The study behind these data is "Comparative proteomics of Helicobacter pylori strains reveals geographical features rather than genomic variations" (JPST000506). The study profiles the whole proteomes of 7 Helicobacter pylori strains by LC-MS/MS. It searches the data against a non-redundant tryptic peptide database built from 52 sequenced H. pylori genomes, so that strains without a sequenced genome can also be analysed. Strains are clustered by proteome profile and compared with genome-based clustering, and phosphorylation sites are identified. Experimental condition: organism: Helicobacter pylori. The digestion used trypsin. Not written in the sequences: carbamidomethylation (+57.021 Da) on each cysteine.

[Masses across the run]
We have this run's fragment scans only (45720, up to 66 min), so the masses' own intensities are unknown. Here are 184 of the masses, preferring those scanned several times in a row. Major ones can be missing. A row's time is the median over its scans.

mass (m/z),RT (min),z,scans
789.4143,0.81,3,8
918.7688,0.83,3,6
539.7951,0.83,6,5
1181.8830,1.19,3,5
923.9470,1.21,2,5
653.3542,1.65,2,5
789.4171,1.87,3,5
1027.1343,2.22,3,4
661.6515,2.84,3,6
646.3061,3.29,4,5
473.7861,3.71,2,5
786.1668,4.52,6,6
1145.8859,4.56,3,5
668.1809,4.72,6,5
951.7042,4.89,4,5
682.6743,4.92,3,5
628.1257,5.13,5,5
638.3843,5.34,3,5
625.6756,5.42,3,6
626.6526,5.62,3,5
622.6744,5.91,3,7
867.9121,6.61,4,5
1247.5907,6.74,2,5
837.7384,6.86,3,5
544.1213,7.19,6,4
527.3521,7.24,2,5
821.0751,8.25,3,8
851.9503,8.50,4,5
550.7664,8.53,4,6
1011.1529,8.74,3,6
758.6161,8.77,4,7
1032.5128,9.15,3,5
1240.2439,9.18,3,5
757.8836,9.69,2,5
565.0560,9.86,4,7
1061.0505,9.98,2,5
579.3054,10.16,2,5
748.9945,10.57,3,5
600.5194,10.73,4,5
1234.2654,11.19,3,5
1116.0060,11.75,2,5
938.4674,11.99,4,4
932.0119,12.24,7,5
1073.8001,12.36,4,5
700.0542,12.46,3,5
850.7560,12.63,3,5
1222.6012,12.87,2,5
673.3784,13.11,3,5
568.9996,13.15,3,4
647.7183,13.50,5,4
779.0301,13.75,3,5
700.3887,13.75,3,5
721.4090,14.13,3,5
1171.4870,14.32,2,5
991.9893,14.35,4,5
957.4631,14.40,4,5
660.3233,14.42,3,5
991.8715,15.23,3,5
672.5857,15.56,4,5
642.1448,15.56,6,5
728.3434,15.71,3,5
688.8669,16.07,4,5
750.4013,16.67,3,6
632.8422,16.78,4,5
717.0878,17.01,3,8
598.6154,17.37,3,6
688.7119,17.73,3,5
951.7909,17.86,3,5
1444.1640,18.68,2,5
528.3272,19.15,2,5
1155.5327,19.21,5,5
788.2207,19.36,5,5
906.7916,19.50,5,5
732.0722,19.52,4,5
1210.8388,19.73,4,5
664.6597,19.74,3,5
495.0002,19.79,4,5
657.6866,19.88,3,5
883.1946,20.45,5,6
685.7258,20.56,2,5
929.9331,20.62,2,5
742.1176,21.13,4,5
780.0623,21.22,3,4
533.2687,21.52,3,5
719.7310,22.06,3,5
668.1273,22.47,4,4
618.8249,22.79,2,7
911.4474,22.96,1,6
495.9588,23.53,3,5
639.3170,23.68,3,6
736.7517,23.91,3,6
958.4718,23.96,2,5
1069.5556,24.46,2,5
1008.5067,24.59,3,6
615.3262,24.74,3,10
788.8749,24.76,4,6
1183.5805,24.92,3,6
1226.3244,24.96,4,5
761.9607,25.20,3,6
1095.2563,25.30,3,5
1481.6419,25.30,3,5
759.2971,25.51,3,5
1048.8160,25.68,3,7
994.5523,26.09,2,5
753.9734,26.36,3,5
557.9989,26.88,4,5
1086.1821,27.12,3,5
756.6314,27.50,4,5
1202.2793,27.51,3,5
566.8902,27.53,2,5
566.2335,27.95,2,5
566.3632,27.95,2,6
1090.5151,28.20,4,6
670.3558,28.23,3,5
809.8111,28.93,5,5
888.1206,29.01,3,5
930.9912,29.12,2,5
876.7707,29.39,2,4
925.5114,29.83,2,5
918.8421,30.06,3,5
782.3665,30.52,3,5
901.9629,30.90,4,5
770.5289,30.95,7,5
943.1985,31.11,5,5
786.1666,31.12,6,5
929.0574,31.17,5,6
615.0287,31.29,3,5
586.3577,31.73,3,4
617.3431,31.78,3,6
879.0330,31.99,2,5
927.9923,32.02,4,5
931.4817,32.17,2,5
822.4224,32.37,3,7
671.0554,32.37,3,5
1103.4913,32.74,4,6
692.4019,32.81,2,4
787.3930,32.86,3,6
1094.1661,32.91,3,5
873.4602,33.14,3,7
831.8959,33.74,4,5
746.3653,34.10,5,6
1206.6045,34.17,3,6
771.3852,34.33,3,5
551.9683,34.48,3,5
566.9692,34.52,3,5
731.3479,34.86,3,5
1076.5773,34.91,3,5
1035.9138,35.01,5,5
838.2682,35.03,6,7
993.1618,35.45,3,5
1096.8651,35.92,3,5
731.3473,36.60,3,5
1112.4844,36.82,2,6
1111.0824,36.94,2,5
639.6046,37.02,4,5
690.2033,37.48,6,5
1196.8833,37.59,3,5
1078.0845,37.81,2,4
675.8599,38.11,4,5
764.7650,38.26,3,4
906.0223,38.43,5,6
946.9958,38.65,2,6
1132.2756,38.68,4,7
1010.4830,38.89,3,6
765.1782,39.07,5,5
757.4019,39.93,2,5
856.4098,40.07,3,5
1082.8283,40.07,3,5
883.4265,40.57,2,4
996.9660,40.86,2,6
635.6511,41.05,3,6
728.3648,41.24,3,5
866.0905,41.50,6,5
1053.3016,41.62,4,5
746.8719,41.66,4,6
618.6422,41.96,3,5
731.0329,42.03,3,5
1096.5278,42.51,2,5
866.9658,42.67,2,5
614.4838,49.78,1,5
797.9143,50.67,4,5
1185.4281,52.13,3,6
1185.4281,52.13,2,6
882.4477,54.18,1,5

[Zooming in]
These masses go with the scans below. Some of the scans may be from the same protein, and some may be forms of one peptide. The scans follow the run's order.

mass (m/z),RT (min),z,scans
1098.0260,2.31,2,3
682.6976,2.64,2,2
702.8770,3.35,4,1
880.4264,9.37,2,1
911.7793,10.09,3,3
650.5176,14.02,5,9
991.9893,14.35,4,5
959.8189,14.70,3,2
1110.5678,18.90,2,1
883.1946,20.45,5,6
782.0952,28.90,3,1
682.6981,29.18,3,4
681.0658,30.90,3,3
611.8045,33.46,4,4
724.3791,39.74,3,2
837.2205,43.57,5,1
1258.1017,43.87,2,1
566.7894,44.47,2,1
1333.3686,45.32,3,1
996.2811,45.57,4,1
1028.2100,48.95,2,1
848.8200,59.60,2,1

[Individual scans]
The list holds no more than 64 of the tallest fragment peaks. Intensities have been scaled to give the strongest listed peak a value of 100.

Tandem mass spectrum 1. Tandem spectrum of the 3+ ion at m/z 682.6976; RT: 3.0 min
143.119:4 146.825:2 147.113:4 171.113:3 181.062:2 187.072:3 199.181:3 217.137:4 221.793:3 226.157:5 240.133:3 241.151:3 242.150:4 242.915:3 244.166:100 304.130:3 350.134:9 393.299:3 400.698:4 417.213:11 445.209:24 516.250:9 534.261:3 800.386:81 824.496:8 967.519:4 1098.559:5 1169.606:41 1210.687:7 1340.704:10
Suggested sequence: EGYLAVAMSGEIVLRPDPK with an M+1 precursor (90%)
From: a variant or close relative of Neuraminyllactose-binding hemagglutinin (hpaA, Q48254)
Peak labels:
143.119 4 int AV-28
146.825 2 unassigned
147.113 4 y1
171.113 3 int AV
181.062 2 unassigned
187.072 3 b2
199.181 3 unassigned
217.137 4 unassigned
221.793 3 unassigned
226.157 5 y2-18
240.133 3 unassigned
241.151 3 unassigned
242.150 4 int AVA
242.915 3 unassigned
244.166 100 y2
304.130 3 unassigned
350.134 9 b3
393.299 3 unassigned
400.698 4 unassigned
417.213 11 unassigned
445.209 24 b4-18
516.250 9 b5-18
534.261 3 b5
800.386 81 unassigned
824.496 8 y7
967.519 4 unassigned
1098.559 5 unassigned
1169.606 41 unassigned
1210.687 7 y11
1340.704 10 unassigned

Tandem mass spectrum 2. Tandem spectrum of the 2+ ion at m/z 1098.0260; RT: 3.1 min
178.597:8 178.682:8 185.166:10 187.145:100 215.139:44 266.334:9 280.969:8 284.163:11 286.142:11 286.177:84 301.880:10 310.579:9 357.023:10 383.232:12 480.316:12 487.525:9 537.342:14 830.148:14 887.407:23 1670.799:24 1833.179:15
Suggested sequence: EGDLVLDFFAGSGTTCAVAHK (60%)
From: site-specific DNA-methyltransferase (adenine-specific) (AA973_06280, A0A1A9H9X3), if the peptide is right
Peak labels:
178.597 8 unassigned
178.682 8 unassigned
185.166 10 unassigned
187.145 100 unassigned
215.139 44 unassigned
266.334 9 unassigned
280.969 8 unassigned
284.163 11 y2
286.142 11 unassigned
286.177 84 unassigned
301.880 10 unassigned
310.579 9 unassigned
357.023 10 unassigned
383.232 12 unassigned
480.316 12 unassigned
487.525 9 unassigned
537.342 14 unassigned
830.148 14 unassigned
887.407 23 y8
1670.799 24 b16
1833.179 15 unassigned

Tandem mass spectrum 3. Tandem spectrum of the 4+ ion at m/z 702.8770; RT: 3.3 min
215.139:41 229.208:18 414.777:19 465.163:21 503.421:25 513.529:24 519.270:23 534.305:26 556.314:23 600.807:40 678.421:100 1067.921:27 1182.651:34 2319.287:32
Suggested sequence: KSPIHVSSSNYIIEADFELFSIALK (60%)
From: histidine kinase (BIZ48_00220, A0A1Q9JAV6), if the peptide is right
Peak labels:
215.139 41 unassigned
229.208 18 unassigned
414.777 19 unassigned
465.163 21 unassigned
503.421 25 unassigned
513.529 24 unassigned
519.270 23 b10^2
534.305 26 y9^2
556.314 23 unassigned
600.807 40 b11^2
678.421 100 y6
1067.921 27 unassigned
1182.651 34 y10
2319.287 32 unassigned

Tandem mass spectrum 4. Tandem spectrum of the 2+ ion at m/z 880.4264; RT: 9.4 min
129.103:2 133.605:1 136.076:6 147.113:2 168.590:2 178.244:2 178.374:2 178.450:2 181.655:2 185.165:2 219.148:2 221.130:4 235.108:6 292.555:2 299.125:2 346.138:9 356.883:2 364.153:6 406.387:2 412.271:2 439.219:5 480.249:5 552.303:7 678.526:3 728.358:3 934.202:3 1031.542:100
Suggested sequence: KYNSDEFFIM[Oxidation]GKHK (60%)
From: ATP-dependent OLD family endonuclease (NCTC13094_00457, A0A377RNA4), if the peptide is right
Peak labels:
129.103 2 y1-18
133.605 1 unassigned
136.076 6 imm Y
147.113 2 y1
168.590 2 unassigned
178.244 2 unassigned
178.374 2 unassigned
178.450 2 unassigned
181.655 2 unassigned
185.165 2 unassigned
219.148 2 unassigned
221.130 4 unassigned
235.108 6 unassigned
292.555 2 unassigned
299.125 2 unassigned
346.138 9 unassigned
356.883 2 unassigned
364.153 6 unassigned
406.387 2 unassigned
412.271 2 y3
439.219 5 unassigned
480.249 5 unassigned
552.303 7 unassigned
678.526 3 unassigned
728.358 3 unassigned
934.202 3 unassigned
1031.542 100 unassigned

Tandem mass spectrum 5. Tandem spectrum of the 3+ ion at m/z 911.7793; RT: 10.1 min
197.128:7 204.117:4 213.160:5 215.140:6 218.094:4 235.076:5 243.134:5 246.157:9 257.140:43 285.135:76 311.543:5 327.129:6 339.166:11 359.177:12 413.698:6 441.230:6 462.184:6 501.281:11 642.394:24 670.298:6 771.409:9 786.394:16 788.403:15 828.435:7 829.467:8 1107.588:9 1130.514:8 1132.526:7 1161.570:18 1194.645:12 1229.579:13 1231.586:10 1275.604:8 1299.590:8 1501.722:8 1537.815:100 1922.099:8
Suggested sequence: IVSADATIWQM[Oxidation]PGWWM[Oxidation]GEPWIVK (90%)
From: Flavodoxin family protein (EGW01_04345, A0A2A6VXM2)
Peak labels:
197.128 7 unassigned
204.117 4 unassigned
213.160 5 b2
215.140 6 unassigned
218.094 4 unassigned
235.076 5 unassigned
243.134 5 unassigned
246.157 9 unassigned
257.140 43 unassigned
285.135 76 unassigned
311.543 5 unassigned
327.129 6 unassigned
339.166 11 unassigned
359.177 12 unassigned
413.698 6 unassigned
441.230 6 unassigned
462.184 6 unassigned
501.281 11 unassigned
642.394 24 y5
670.298 6 unassigned
771.409 9 b8
786.394 16 unassigned
788.403 15 unassigned
828.435 7 unassigned
829.467 8 unassigned
1107.588 9 unassigned
1130.514 8 unassigned
1132.526 7 unassigned
1161.570 18 y9
1194.645 12 unassigned
1229.579 13 unassigned
1231.586 10 unassigned
1275.604 8 unassigned
1299.590 8 unassigned
1501.722 8 y12
1537.815 100 unassigned
1922.099 8 unassigned

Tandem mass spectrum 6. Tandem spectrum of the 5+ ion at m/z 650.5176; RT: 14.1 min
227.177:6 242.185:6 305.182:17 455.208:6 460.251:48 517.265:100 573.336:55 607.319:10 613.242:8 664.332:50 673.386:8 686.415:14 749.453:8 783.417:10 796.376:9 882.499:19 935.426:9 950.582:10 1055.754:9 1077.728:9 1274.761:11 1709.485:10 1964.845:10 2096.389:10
Suggested sequence: TLLKPDDVMDGVASM[Oxidation]IHEVGIEAM[Oxidation]FPDGTK (25%) or TLLKPDDVM[Oxidation]DGVASMIHEVGIEAM[Oxidation]FPDGTK (20%) or TLLKPDDVM[Oxidation]DGVASM[Oxidation]IHEVGIEAMFPDGTK (15%)
The site of the modification is ambiguous.
From: Urease subunit alpha (ureA, Q9ZMZ4), if the peptide is right
Peak labels (top candidate):
227.177 6 int LL
242.185 6 int LK
305.182 17 y3
455.208 6 unassigned
460.251 48 unassigned
517.265 100 y5
573.336 55 unassigned
607.319 10 unassigned
613.242 8 unassigned
664.332 50 y6
673.386 8 unassigned
686.415 14 unassigned
749.453 8 unassigned
783.417 10 b7
796.376 9 unassigned
882.499 19 b8
935.426 9 unassigned
950.582 10 unassigned
1055.754 9 unassigned
1077.728 9 unassigned
1274.761 11 unassigned
1709.485 10 unassigned
1964.845 10 unassigned
2096.389 10 unassigned

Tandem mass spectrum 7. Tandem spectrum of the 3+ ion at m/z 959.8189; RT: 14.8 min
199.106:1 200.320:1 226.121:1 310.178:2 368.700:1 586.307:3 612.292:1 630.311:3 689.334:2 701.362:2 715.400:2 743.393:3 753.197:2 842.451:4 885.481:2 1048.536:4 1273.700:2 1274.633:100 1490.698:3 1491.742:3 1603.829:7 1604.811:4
Suggested sequence: KDGDTILVGGFGLCGIPEYAIDYIYK (90%)
From: Succinyl-CoA:3-ketoacid coenzyme A transferase subunit A (scoA, Q9ZLE3)
Peak labels:
199.106 1 unassigned
200.320 1 unassigned
226.121 1 b2-18
310.178 2 y2
368.700 1 unassigned
586.307 3 y4
612.292 1 b6-18
630.311 3 b6
689.334 2 unassigned
701.362 2 y5
715.400 2 a7
743.393 3 b7
753.197 2 unassigned
842.451 4 b8
885.481 2 y7
1048.536 4 y8
1273.700 2 b13
1274.633 100 y10
1490.698 3 b15
1491.742 3 unassigned
1603.829 7 b16
1604.811 4 y13

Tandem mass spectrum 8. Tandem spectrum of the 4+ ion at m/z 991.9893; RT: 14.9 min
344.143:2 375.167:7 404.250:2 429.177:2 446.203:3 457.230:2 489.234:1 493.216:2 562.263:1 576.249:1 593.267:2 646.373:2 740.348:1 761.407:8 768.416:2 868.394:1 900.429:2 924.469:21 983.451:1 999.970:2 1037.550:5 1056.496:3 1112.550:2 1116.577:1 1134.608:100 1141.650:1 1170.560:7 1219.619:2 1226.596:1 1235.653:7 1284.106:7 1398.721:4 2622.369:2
Suggested sequence: unidentified

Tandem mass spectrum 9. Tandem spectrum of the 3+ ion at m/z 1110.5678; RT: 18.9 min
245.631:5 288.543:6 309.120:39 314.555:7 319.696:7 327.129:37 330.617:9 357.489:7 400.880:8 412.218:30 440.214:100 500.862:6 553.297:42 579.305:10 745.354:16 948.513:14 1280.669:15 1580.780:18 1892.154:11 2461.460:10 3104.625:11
Suggested sequence: VNLLYHYLTSSEFSMQVNVIIEGFEQLR (45%)
From: a variant or close relative of DUF2130 domain-containing protein (F7218_06250, A0A7K1P1I7), if the peptide is right
Peak labels: -

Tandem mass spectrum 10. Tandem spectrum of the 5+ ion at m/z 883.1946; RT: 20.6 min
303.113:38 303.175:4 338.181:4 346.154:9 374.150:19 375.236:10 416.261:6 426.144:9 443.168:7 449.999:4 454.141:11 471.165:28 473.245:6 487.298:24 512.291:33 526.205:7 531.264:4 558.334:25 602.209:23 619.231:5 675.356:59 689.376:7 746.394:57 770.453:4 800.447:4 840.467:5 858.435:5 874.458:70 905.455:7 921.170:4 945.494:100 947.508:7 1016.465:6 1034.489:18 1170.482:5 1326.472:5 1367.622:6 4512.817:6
Suggested sequence: MGNANMIDSMIHDGLWDAFNDYHM[Oxidation]GITADNVAQAYHISR with an M+1 precursor (30%) or MGNANMIDSM[Oxidation]IHDGLWDAFNDYHMGITADNVAQAYHISR with an M+1 precursor (25%)
The site of the modification is ambiguous.
From: Acetyl-CoA C-acetyltransferase (F7218_07425, A0A7K1P1U1), if the peptide is right
Peak labels (top candidate):
303.113 38 b3
303.175 4 unassigned
338.181 4 y5^2
346.154 9 a4
374.150 19 b4
375.236 10 y3
416.261 6 unassigned
426.144 9 unassigned
443.168 7 unassigned
449.999 4 unassigned
454.141 11 unassigned
471.165 28 b5-17
473.245 6 y8^2
487.298 24 unassigned
512.291 33 y4
526.205 7 unassigned
531.264 4 unassigned
558.334 25 unassigned
602.209 23 b6-17
619.231 5 b6
675.356 59 y5
689.376 7 unassigned
746.394 57 y6
770.453 4 unassigned
800.447 4 unassigned
840.467 5 unassigned
858.435 5 unassigned
874.458 70 y7
905.455 7 unassigned
921.170 4 unassigned
945.494 100 y8
947.508 7 unassigned
1016.465 6 unassigned
1034.489 18 unassigned
1170.482 5 unassigned
1326.472 5 unassigned
1367.622 6 unassigned
4512.817 6 unassigned

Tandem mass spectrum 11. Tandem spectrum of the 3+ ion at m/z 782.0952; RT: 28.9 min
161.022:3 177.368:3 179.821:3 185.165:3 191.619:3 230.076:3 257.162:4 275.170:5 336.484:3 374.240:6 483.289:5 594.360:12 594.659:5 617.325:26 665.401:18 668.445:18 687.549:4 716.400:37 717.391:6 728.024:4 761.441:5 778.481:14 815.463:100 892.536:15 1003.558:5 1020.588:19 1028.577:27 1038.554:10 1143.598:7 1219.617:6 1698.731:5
Suggested sequence: unknown

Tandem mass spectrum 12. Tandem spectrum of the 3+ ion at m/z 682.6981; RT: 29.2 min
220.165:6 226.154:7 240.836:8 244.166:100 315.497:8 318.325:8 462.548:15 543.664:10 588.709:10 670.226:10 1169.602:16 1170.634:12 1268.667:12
Suggested sequence: TGINTAYGKNLIGSFHQPK (60%)
From: 3-dehydroquinate synthase (aroB, A0AB73S659), if the peptide is right
Peak labels:
220.165 6 unassigned
226.154 7 y2-18
240.836 8 unassigned
244.166 100 y2
315.497 8 unassigned
318.325 8 unassigned
462.548 15 unassigned
543.664 10 unassigned
588.709 10 unassigned
670.226 10 unassigned
1169.602 16 unassigned
1170.634 12 unassigned
1268.667 12 y11

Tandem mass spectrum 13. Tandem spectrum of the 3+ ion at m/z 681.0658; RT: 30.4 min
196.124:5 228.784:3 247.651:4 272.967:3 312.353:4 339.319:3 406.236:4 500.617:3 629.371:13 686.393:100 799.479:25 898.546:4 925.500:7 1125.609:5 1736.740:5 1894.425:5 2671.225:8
Suggested sequence: ITTKNQELADKIIVLVDK (60%)
From: a variant or close relative of site-specific DNA-methyltransferase (adenine-specific) (EGV97_07940, A0A4Y4XJN9), if the peptide is right
Peak labels:
196.124 5 unassigned
228.784 3 unassigned
247.651 4 unassigned
272.967 3 unassigned
312.353 4 unassigned
339.319 3 unassigned
406.236 4 unassigned
500.617 3 unassigned
629.371 13 unassigned
686.393 100 b6
799.479 25 y14^2
898.546 4 unassigned
925.500 7 unassigned
1125.609 5 unassigned
1736.740 5 unassigned
1894.425 5 unassigned
2671.225 8 unassigned

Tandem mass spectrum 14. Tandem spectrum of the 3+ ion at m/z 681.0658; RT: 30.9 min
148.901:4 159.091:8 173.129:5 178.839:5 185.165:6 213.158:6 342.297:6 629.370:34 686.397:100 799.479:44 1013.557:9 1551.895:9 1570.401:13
Suggested sequence: ITTKNQELADKIIVLVDK (60%)
From: a variant or close relative of site-specific DNA-methyltransferase (adenine-specific) (EGV97_07940, A0A4Y4XJN9), if the peptide is right
Peak labels:
148.901 4 unassigned
159.091 8 unassigned
173.129 5 unassigned
178.839 5 unassigned
185.165 6 int IV-28
213.158 6 int IV
342.297 6 unassigned
629.370 34 unassigned
686.397 100 b6
799.479 44 y14^2
1013.557 9 unassigned
1551.895 9 unassigned
1570.401 13 unassigned

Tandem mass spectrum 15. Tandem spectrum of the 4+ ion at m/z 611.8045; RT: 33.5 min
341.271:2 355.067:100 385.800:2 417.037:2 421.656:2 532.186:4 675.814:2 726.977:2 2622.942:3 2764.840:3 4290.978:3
Suggested sequence: NANFNM[Oxidation]GLLIGYQHYFGANKR (60%)
From: Uncharacterized protein (C2R72_03760, A0A2T6VL53), if the peptide is right
Peak labels: -

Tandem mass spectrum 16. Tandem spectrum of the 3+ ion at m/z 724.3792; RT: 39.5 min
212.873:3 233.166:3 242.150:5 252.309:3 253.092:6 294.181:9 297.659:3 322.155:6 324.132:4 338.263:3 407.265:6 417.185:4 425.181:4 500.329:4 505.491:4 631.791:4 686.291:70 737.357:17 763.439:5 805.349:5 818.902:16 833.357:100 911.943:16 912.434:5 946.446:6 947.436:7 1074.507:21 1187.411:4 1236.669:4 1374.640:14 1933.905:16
Suggested sequence: EFIDGGYNIDVSLVLSVTTK with an M+1 precursor (25%) or TNYHFDKLKDLLNHHFK with an M+1 precursor (20%) or EFIDGGYN[Deamidated]IDVSLVLSVTTK (15%)
From: Flagellar biosynthesis protein FlhF (B0X69_04885, A0A4Y4WXY3), if the peptide is right
Peak labels (top candidate): -

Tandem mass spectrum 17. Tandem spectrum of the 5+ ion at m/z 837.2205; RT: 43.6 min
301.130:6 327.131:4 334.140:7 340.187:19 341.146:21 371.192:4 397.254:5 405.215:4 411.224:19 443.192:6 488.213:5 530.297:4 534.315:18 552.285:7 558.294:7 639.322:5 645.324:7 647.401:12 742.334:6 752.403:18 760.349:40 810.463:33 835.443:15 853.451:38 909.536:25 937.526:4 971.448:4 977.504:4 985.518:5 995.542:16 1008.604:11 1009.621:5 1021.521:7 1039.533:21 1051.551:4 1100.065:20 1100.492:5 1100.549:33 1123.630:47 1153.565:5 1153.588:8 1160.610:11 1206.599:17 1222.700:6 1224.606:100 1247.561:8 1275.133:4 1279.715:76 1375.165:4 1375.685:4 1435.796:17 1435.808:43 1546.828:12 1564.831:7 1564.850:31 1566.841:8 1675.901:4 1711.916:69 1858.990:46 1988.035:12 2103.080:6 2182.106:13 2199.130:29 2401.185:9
Suggested sequence: KYM[Oxidation]LSLTWNAPIEAFSDPNEFFEGVGVDVVYLHLHK (99%)
From: a variant or close relative of Flavodoxin family protein (EGW01_04345, A0A2A6VXM2)
Peak labels:
301.130 6 int WN
327.131 4 int DPN
334.140 7 int FEG
340.187 19 int PIE
341.146 21 int PNE
371.192 4 int VGVD
397.254 5 y3
405.215 4 unassigned
411.224 19 int APIE
443.192 6 unassigned
488.213 5 int PNEF
530.297 4 unassigned
534.315 18 y4
552.285 7 b4
558.294 7 int PIEAF
639.322 5 b5
645.324 7 int PIEAFS
647.401 12 y5
742.334 6 unassigned
752.403 18 b6
760.349 40 unassigned
810.463 33 y6
835.443 15 b7-18
853.451 38 b7
909.536 25 y7
937.526 4 unassigned
971.448 4 unassigned
977.504 4 unassigned
985.518 5 y17-18^2
995.542 16 unassigned
1008.604 11 y8
1009.621 5 y8 isotope
1021.521 7 b8-18
1039.533 21 b8
1051.551 4 y18^2
1100.065 20 y19^2
1100.492 5 unassigned
1100.549 33 y19^2 isotope
1123.630 47 y9
1153.565 5 b9
1153.588 8 unassigned
1160.610 11 b10-64
1206.599 17 b10-18
1222.700 6 y10
1224.606 100 b10
1247.561 8 unassigned
1275.133 4 unassigned
1279.715 76 y11
1375.165 4 unassigned
1375.685 4 unassigned
1435.796 17 unassigned
1435.808 43 y13
1546.828 12 y14-18
1564.831 7 unassigned
1564.850 31 y14
1566.841 8 unassigned
1675.901 4 unassigned
1711.916 69 y15
1858.990 46 y16
1988.035 12 y17
2103.080 6 unassigned
2182.106 13 y19-17
2199.130 29 y19
2401.185 9 y21

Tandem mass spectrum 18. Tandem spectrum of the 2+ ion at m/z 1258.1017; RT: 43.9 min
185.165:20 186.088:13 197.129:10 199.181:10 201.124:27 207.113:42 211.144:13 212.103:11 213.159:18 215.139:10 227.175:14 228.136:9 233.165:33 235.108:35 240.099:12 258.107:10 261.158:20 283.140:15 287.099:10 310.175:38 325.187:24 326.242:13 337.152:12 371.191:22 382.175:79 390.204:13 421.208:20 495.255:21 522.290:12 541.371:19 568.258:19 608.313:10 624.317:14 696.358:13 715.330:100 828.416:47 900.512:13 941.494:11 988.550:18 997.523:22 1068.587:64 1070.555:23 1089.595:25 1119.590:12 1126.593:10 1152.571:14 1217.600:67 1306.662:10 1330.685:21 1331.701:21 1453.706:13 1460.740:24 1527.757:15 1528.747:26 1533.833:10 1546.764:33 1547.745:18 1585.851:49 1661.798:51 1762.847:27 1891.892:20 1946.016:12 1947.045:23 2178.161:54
Suggested sequence: AYFLEQTDSEIFELIFEEYK with an M+1 precursor (95%)
From: Serine hydroxymethyltransferase (glyA, P56089)
Peak labels:
185.165 20 unassigned
186.088 13 unassigned
197.129 10 unassigned
199.181 10 int LI-28
201.124 27 unassigned
207.113 42 a2
211.144 13 unassigned
212.103 11 unassigned
213.159 18 unassigned
215.139 10 unassigned
227.175 14 int LI
228.136 9 unassigned
233.165 33 int FL-28
235.108 35 b2
240.099 12 int EQ-18
258.107 10 int EQ
261.158 20 int FL
283.140 15 unassigned
287.099 10 unassigned
310.175 38 y2
325.187 24 unassigned
326.242 13 unassigned
337.152 12 unassigned
371.191 22 int LEQ
382.175 79 b3
390.204 13 int FLE
421.208 20 y3-18
495.255 21 b4
522.290 12 unassigned
541.371 19 unassigned
568.258 19 y4
608.313 10 unassigned
624.317 14 b5
696.358 13 unassigned
715.330 100 y5
828.416 47 y6
900.512 13 unassigned
941.494 11 y7
988.550 18 unassigned
997.523 22 unassigned
1068.587 64 unassigned
1070.555 23 y8
1089.595 25 unassigned
1119.590 12 unassigned
1126.593 10 unassigned
1152.571 14 unassigned
1217.600 67 y9
1306.662 10 unassigned
1330.685 21 y10
1331.701 21 y10 isotope
1453.706 13 unassigned
1460.740 24 unassigned
1527.757 15 unassigned
1528.747 26 y12-18
1533.833 10 unassigned
1546.764 33 y12
1547.745 18 y12 isotope
1585.851 49 unassigned
1661.798 51 y13
1762.847 27 y14
1891.892 20 unassigned
1946.016 12 unassigned
1947.045 23 unassigned
2178.161 54 unassigned

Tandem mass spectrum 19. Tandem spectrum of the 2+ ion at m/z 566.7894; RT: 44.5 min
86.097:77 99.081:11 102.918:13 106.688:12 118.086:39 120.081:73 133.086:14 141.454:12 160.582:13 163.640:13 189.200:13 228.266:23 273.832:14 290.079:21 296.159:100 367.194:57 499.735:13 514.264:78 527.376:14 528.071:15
Suggested sequence: [Gln->pyro-Glu]-QIAAFIECVV (90%)
From: Thymidylate kinase (tmk, A0AAE7DTU6)
Peak labels:
86.097 77 imm L/I
99.081 11 unassigned
102.918 13 unassigned
106.688 12 unassigned
118.086 39 y1
120.081 73 imm F
133.086 14 unassigned
141.454 12 unassigned
160.582 13 unassigned
163.640 13 unassigned
189.200 13 unassigned
228.266 23 unassigned
273.832 14 unassigned
290.079 21 int EC
296.159 100 b3
367.194 57 b4
499.735 13 unassigned
514.264 78 b5
527.376 14 unassigned
528.071 15 unassigned

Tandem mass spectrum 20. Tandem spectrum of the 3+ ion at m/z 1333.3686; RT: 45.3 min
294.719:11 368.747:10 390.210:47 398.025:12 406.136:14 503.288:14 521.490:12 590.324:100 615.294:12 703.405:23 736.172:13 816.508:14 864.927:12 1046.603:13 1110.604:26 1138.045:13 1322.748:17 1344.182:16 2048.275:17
Suggested sequence: VFTIANFFSSNHDFITGFFVVLTAVLM[Oxidation]FLISLGASR (60%)
From: ATP synthase subunit a (atpB, P56085), if the peptide is right
Peak labels:
294.719 11 unassigned
368.747 10 unassigned
390.210 47 y4
398.025 12 unassigned
406.136 14 unassigned
503.288 14 y5
521.490 12 unassigned
590.324 100 y6
615.294 12 unassigned
703.405 23 y7
736.172 13 unassigned
816.508 14 y8
864.927 12 unassigned
1046.603 13 y10-64
1110.604 26 y10
1138.045 13 b20-17^2
1322.748 17 y12
1344.182 16 unassigned
2048.275 17 unassigned

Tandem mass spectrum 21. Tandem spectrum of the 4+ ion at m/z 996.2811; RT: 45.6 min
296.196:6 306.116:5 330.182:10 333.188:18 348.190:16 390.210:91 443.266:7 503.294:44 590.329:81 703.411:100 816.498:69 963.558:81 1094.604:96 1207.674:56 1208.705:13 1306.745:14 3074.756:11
Suggested sequence: VFTIANFFSSNHDFITGFFVVLTAVLMFLISLGASR (90%)
From: ATP synthase subunit a (atpB, P56085)
Peak labels:
296.196 6 unassigned
306.116 5 unassigned
330.182 10 b3-18
333.188 18 y3
348.190 16 b3
390.210 91 y4
443.266 7 b4-18
503.294 44 y5
590.329 81 y6
703.411 100 y7
816.498 69 y8
963.558 81 y9
1094.604 96 y10
1207.674 56 y11
1208.705 13 unassigned
1306.745 14 y12
3074.756 11 unassigned

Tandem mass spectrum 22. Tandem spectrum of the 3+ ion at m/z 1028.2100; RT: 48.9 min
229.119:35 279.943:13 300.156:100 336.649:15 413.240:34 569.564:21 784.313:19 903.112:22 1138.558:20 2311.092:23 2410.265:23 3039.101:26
Suggested sequence: GELLEEEGPNLQAKM[Oxidation]HYLESSLIPKLK (60%)
From: a variant or close relative of Exonuclease (BB406_02175, A0AAE5NZJ4), if the peptide is right
Peak labels:
229.119 35 unassigned
279.943 13 unassigned
300.156 100 b3
336.649 15 unassigned
413.240 34 b4
569.564 21 unassigned
784.313 19 unassigned
903.112 22 unassigned
1138.558 20 unassigned
2311.092 23 unassigned
2410.265 23 unassigned
3039.101 26 unassigned

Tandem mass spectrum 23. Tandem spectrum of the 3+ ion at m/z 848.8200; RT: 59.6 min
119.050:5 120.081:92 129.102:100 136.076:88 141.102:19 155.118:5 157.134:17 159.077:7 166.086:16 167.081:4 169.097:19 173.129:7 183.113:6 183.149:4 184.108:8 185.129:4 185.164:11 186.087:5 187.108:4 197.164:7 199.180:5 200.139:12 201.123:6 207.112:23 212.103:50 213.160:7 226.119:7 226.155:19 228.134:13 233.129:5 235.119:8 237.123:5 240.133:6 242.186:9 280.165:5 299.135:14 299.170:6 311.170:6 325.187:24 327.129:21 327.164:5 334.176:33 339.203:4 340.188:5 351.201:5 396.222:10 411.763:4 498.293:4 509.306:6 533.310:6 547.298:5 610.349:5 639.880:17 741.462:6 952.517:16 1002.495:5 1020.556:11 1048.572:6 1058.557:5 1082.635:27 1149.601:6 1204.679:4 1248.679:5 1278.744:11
Suggested sequence: unknown

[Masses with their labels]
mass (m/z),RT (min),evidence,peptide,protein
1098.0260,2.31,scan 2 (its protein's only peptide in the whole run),EGDLVLDFFAGSGTTCAVAHK (uncertain),"site-specific DNA-methyltransferase (adenine-specific) (A0A1A9H9X3), if the peptide is right (rests on one peptide)"
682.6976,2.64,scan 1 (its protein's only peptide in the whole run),EGYLAVAMSGEIVLRPDPK with an M+1 precursor,a variant or close relative of hpaA (rests on one peptide)
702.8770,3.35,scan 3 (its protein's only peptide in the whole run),KSPIHVSSSNYIIEADFELFSIALK (uncertain),"histidine kinase (A0A1Q9JAV6), if the peptide is right (rests on one peptide)"
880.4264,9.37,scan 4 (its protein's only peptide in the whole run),KYNSDEFFIM[Oxidation]GKHK (uncertain),"ATP-dependent OLD family endonuclease (A0A377RNA4), if the peptide is right (rests on one peptide)"
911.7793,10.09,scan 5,IVSADATIWQM[Oxidation]PGWWM[Oxidation]GEPWIVK,Flavodoxin family protein (A0A2A6VXM2)
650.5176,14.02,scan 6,TLLKPDDVMDGVASM[Oxidation]IHEVGIEAM[Oxidation]FPDGTK (only a guess),"ureA, if the peptide is right"
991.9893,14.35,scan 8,unknown,-
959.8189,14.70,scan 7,KDGDTILVGGFGLCGIPEYAIDYIYK,scoA
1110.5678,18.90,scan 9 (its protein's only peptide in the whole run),VNLLYHYLTSSEFSMQVNVIIEGFEQLR (only a guess),"a variant or close relative of DUF2130 domain-containing protein (A0A7K1P1I7), if the peptide is right (rests on one peptide)"
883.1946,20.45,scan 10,MGNANMIDSMIHDGLWDAFNDYHM[Oxidation]GITADNVAQAYHISR with an M+1 precursor (only a guess),"Acetyl-CoA C-acetyltransferase (A0A7K1P1U1), if the peptide is right"
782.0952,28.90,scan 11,unknown,-
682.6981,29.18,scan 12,TGINTAYGKNLIGSFHQPK (uncertain),"aroB, if the peptide is right"
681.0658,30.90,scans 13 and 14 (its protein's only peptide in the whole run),ITTKNQELADKIIVLVDK (uncertain),"a variant or close relative of site-specific DNA-methyltransferase (adenine-specific) (A0A4Y4XJN9), if the peptide is right (rests on one peptide)"
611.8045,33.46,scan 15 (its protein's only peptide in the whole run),NANFNM[Oxidation]GLLIGYQHYFGANKR (uncertain),"Uncharacterized protein (A0A2T6VL53), if the peptide is right (rests on one peptide)"
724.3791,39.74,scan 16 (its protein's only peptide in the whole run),EFIDGGYNIDVSLVLSVTTK with an M+1 precursor (only a guess),"Flagellar biosynthesis protein FlhF (A0A4Y4WXY3), if the peptide is right (rests on one peptide)"
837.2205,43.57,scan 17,KYM[Oxidation]LSLTWNAPIEAFSDPNEFFEGVGVDVVYLHLHK,a variant or close relative of Flavodoxin family protein (A0A2A6VXM2)
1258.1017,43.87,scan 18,AYFLEQTDSEIFELIFEEYK with an M+1 precursor,glyA
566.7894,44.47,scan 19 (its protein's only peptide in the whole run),[Gln->pyro-Glu]-QIAAFIECVV,tmk (rests on one peptide)
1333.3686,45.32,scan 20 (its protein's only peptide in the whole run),VFTIANFFSSNHDFITGFFVVLTAVLM[Oxidation]FLISLGASR (uncertain),"atpB, if the peptide is right (rests on one peptide)"
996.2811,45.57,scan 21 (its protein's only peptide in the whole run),VFTIANFFSSNHDFITGFFVVLTAVLMFLISLGASR,atpB (rests on one peptide)
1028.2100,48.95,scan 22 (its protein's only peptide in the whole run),GELLEEEGPNLQAKM[Oxidation]HYLESSLIPKLK (uncertain),"a variant or close relative of Exonuclease (A0AAE5NZJ4), if the peptide is right (rests on one peptide)"
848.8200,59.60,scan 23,unknown,-

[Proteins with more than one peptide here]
- Scans 5 and 17: 2 peptides of Flavodoxin family protein (EGW01_04345, A0A2A6VXM2) or of its close relatives.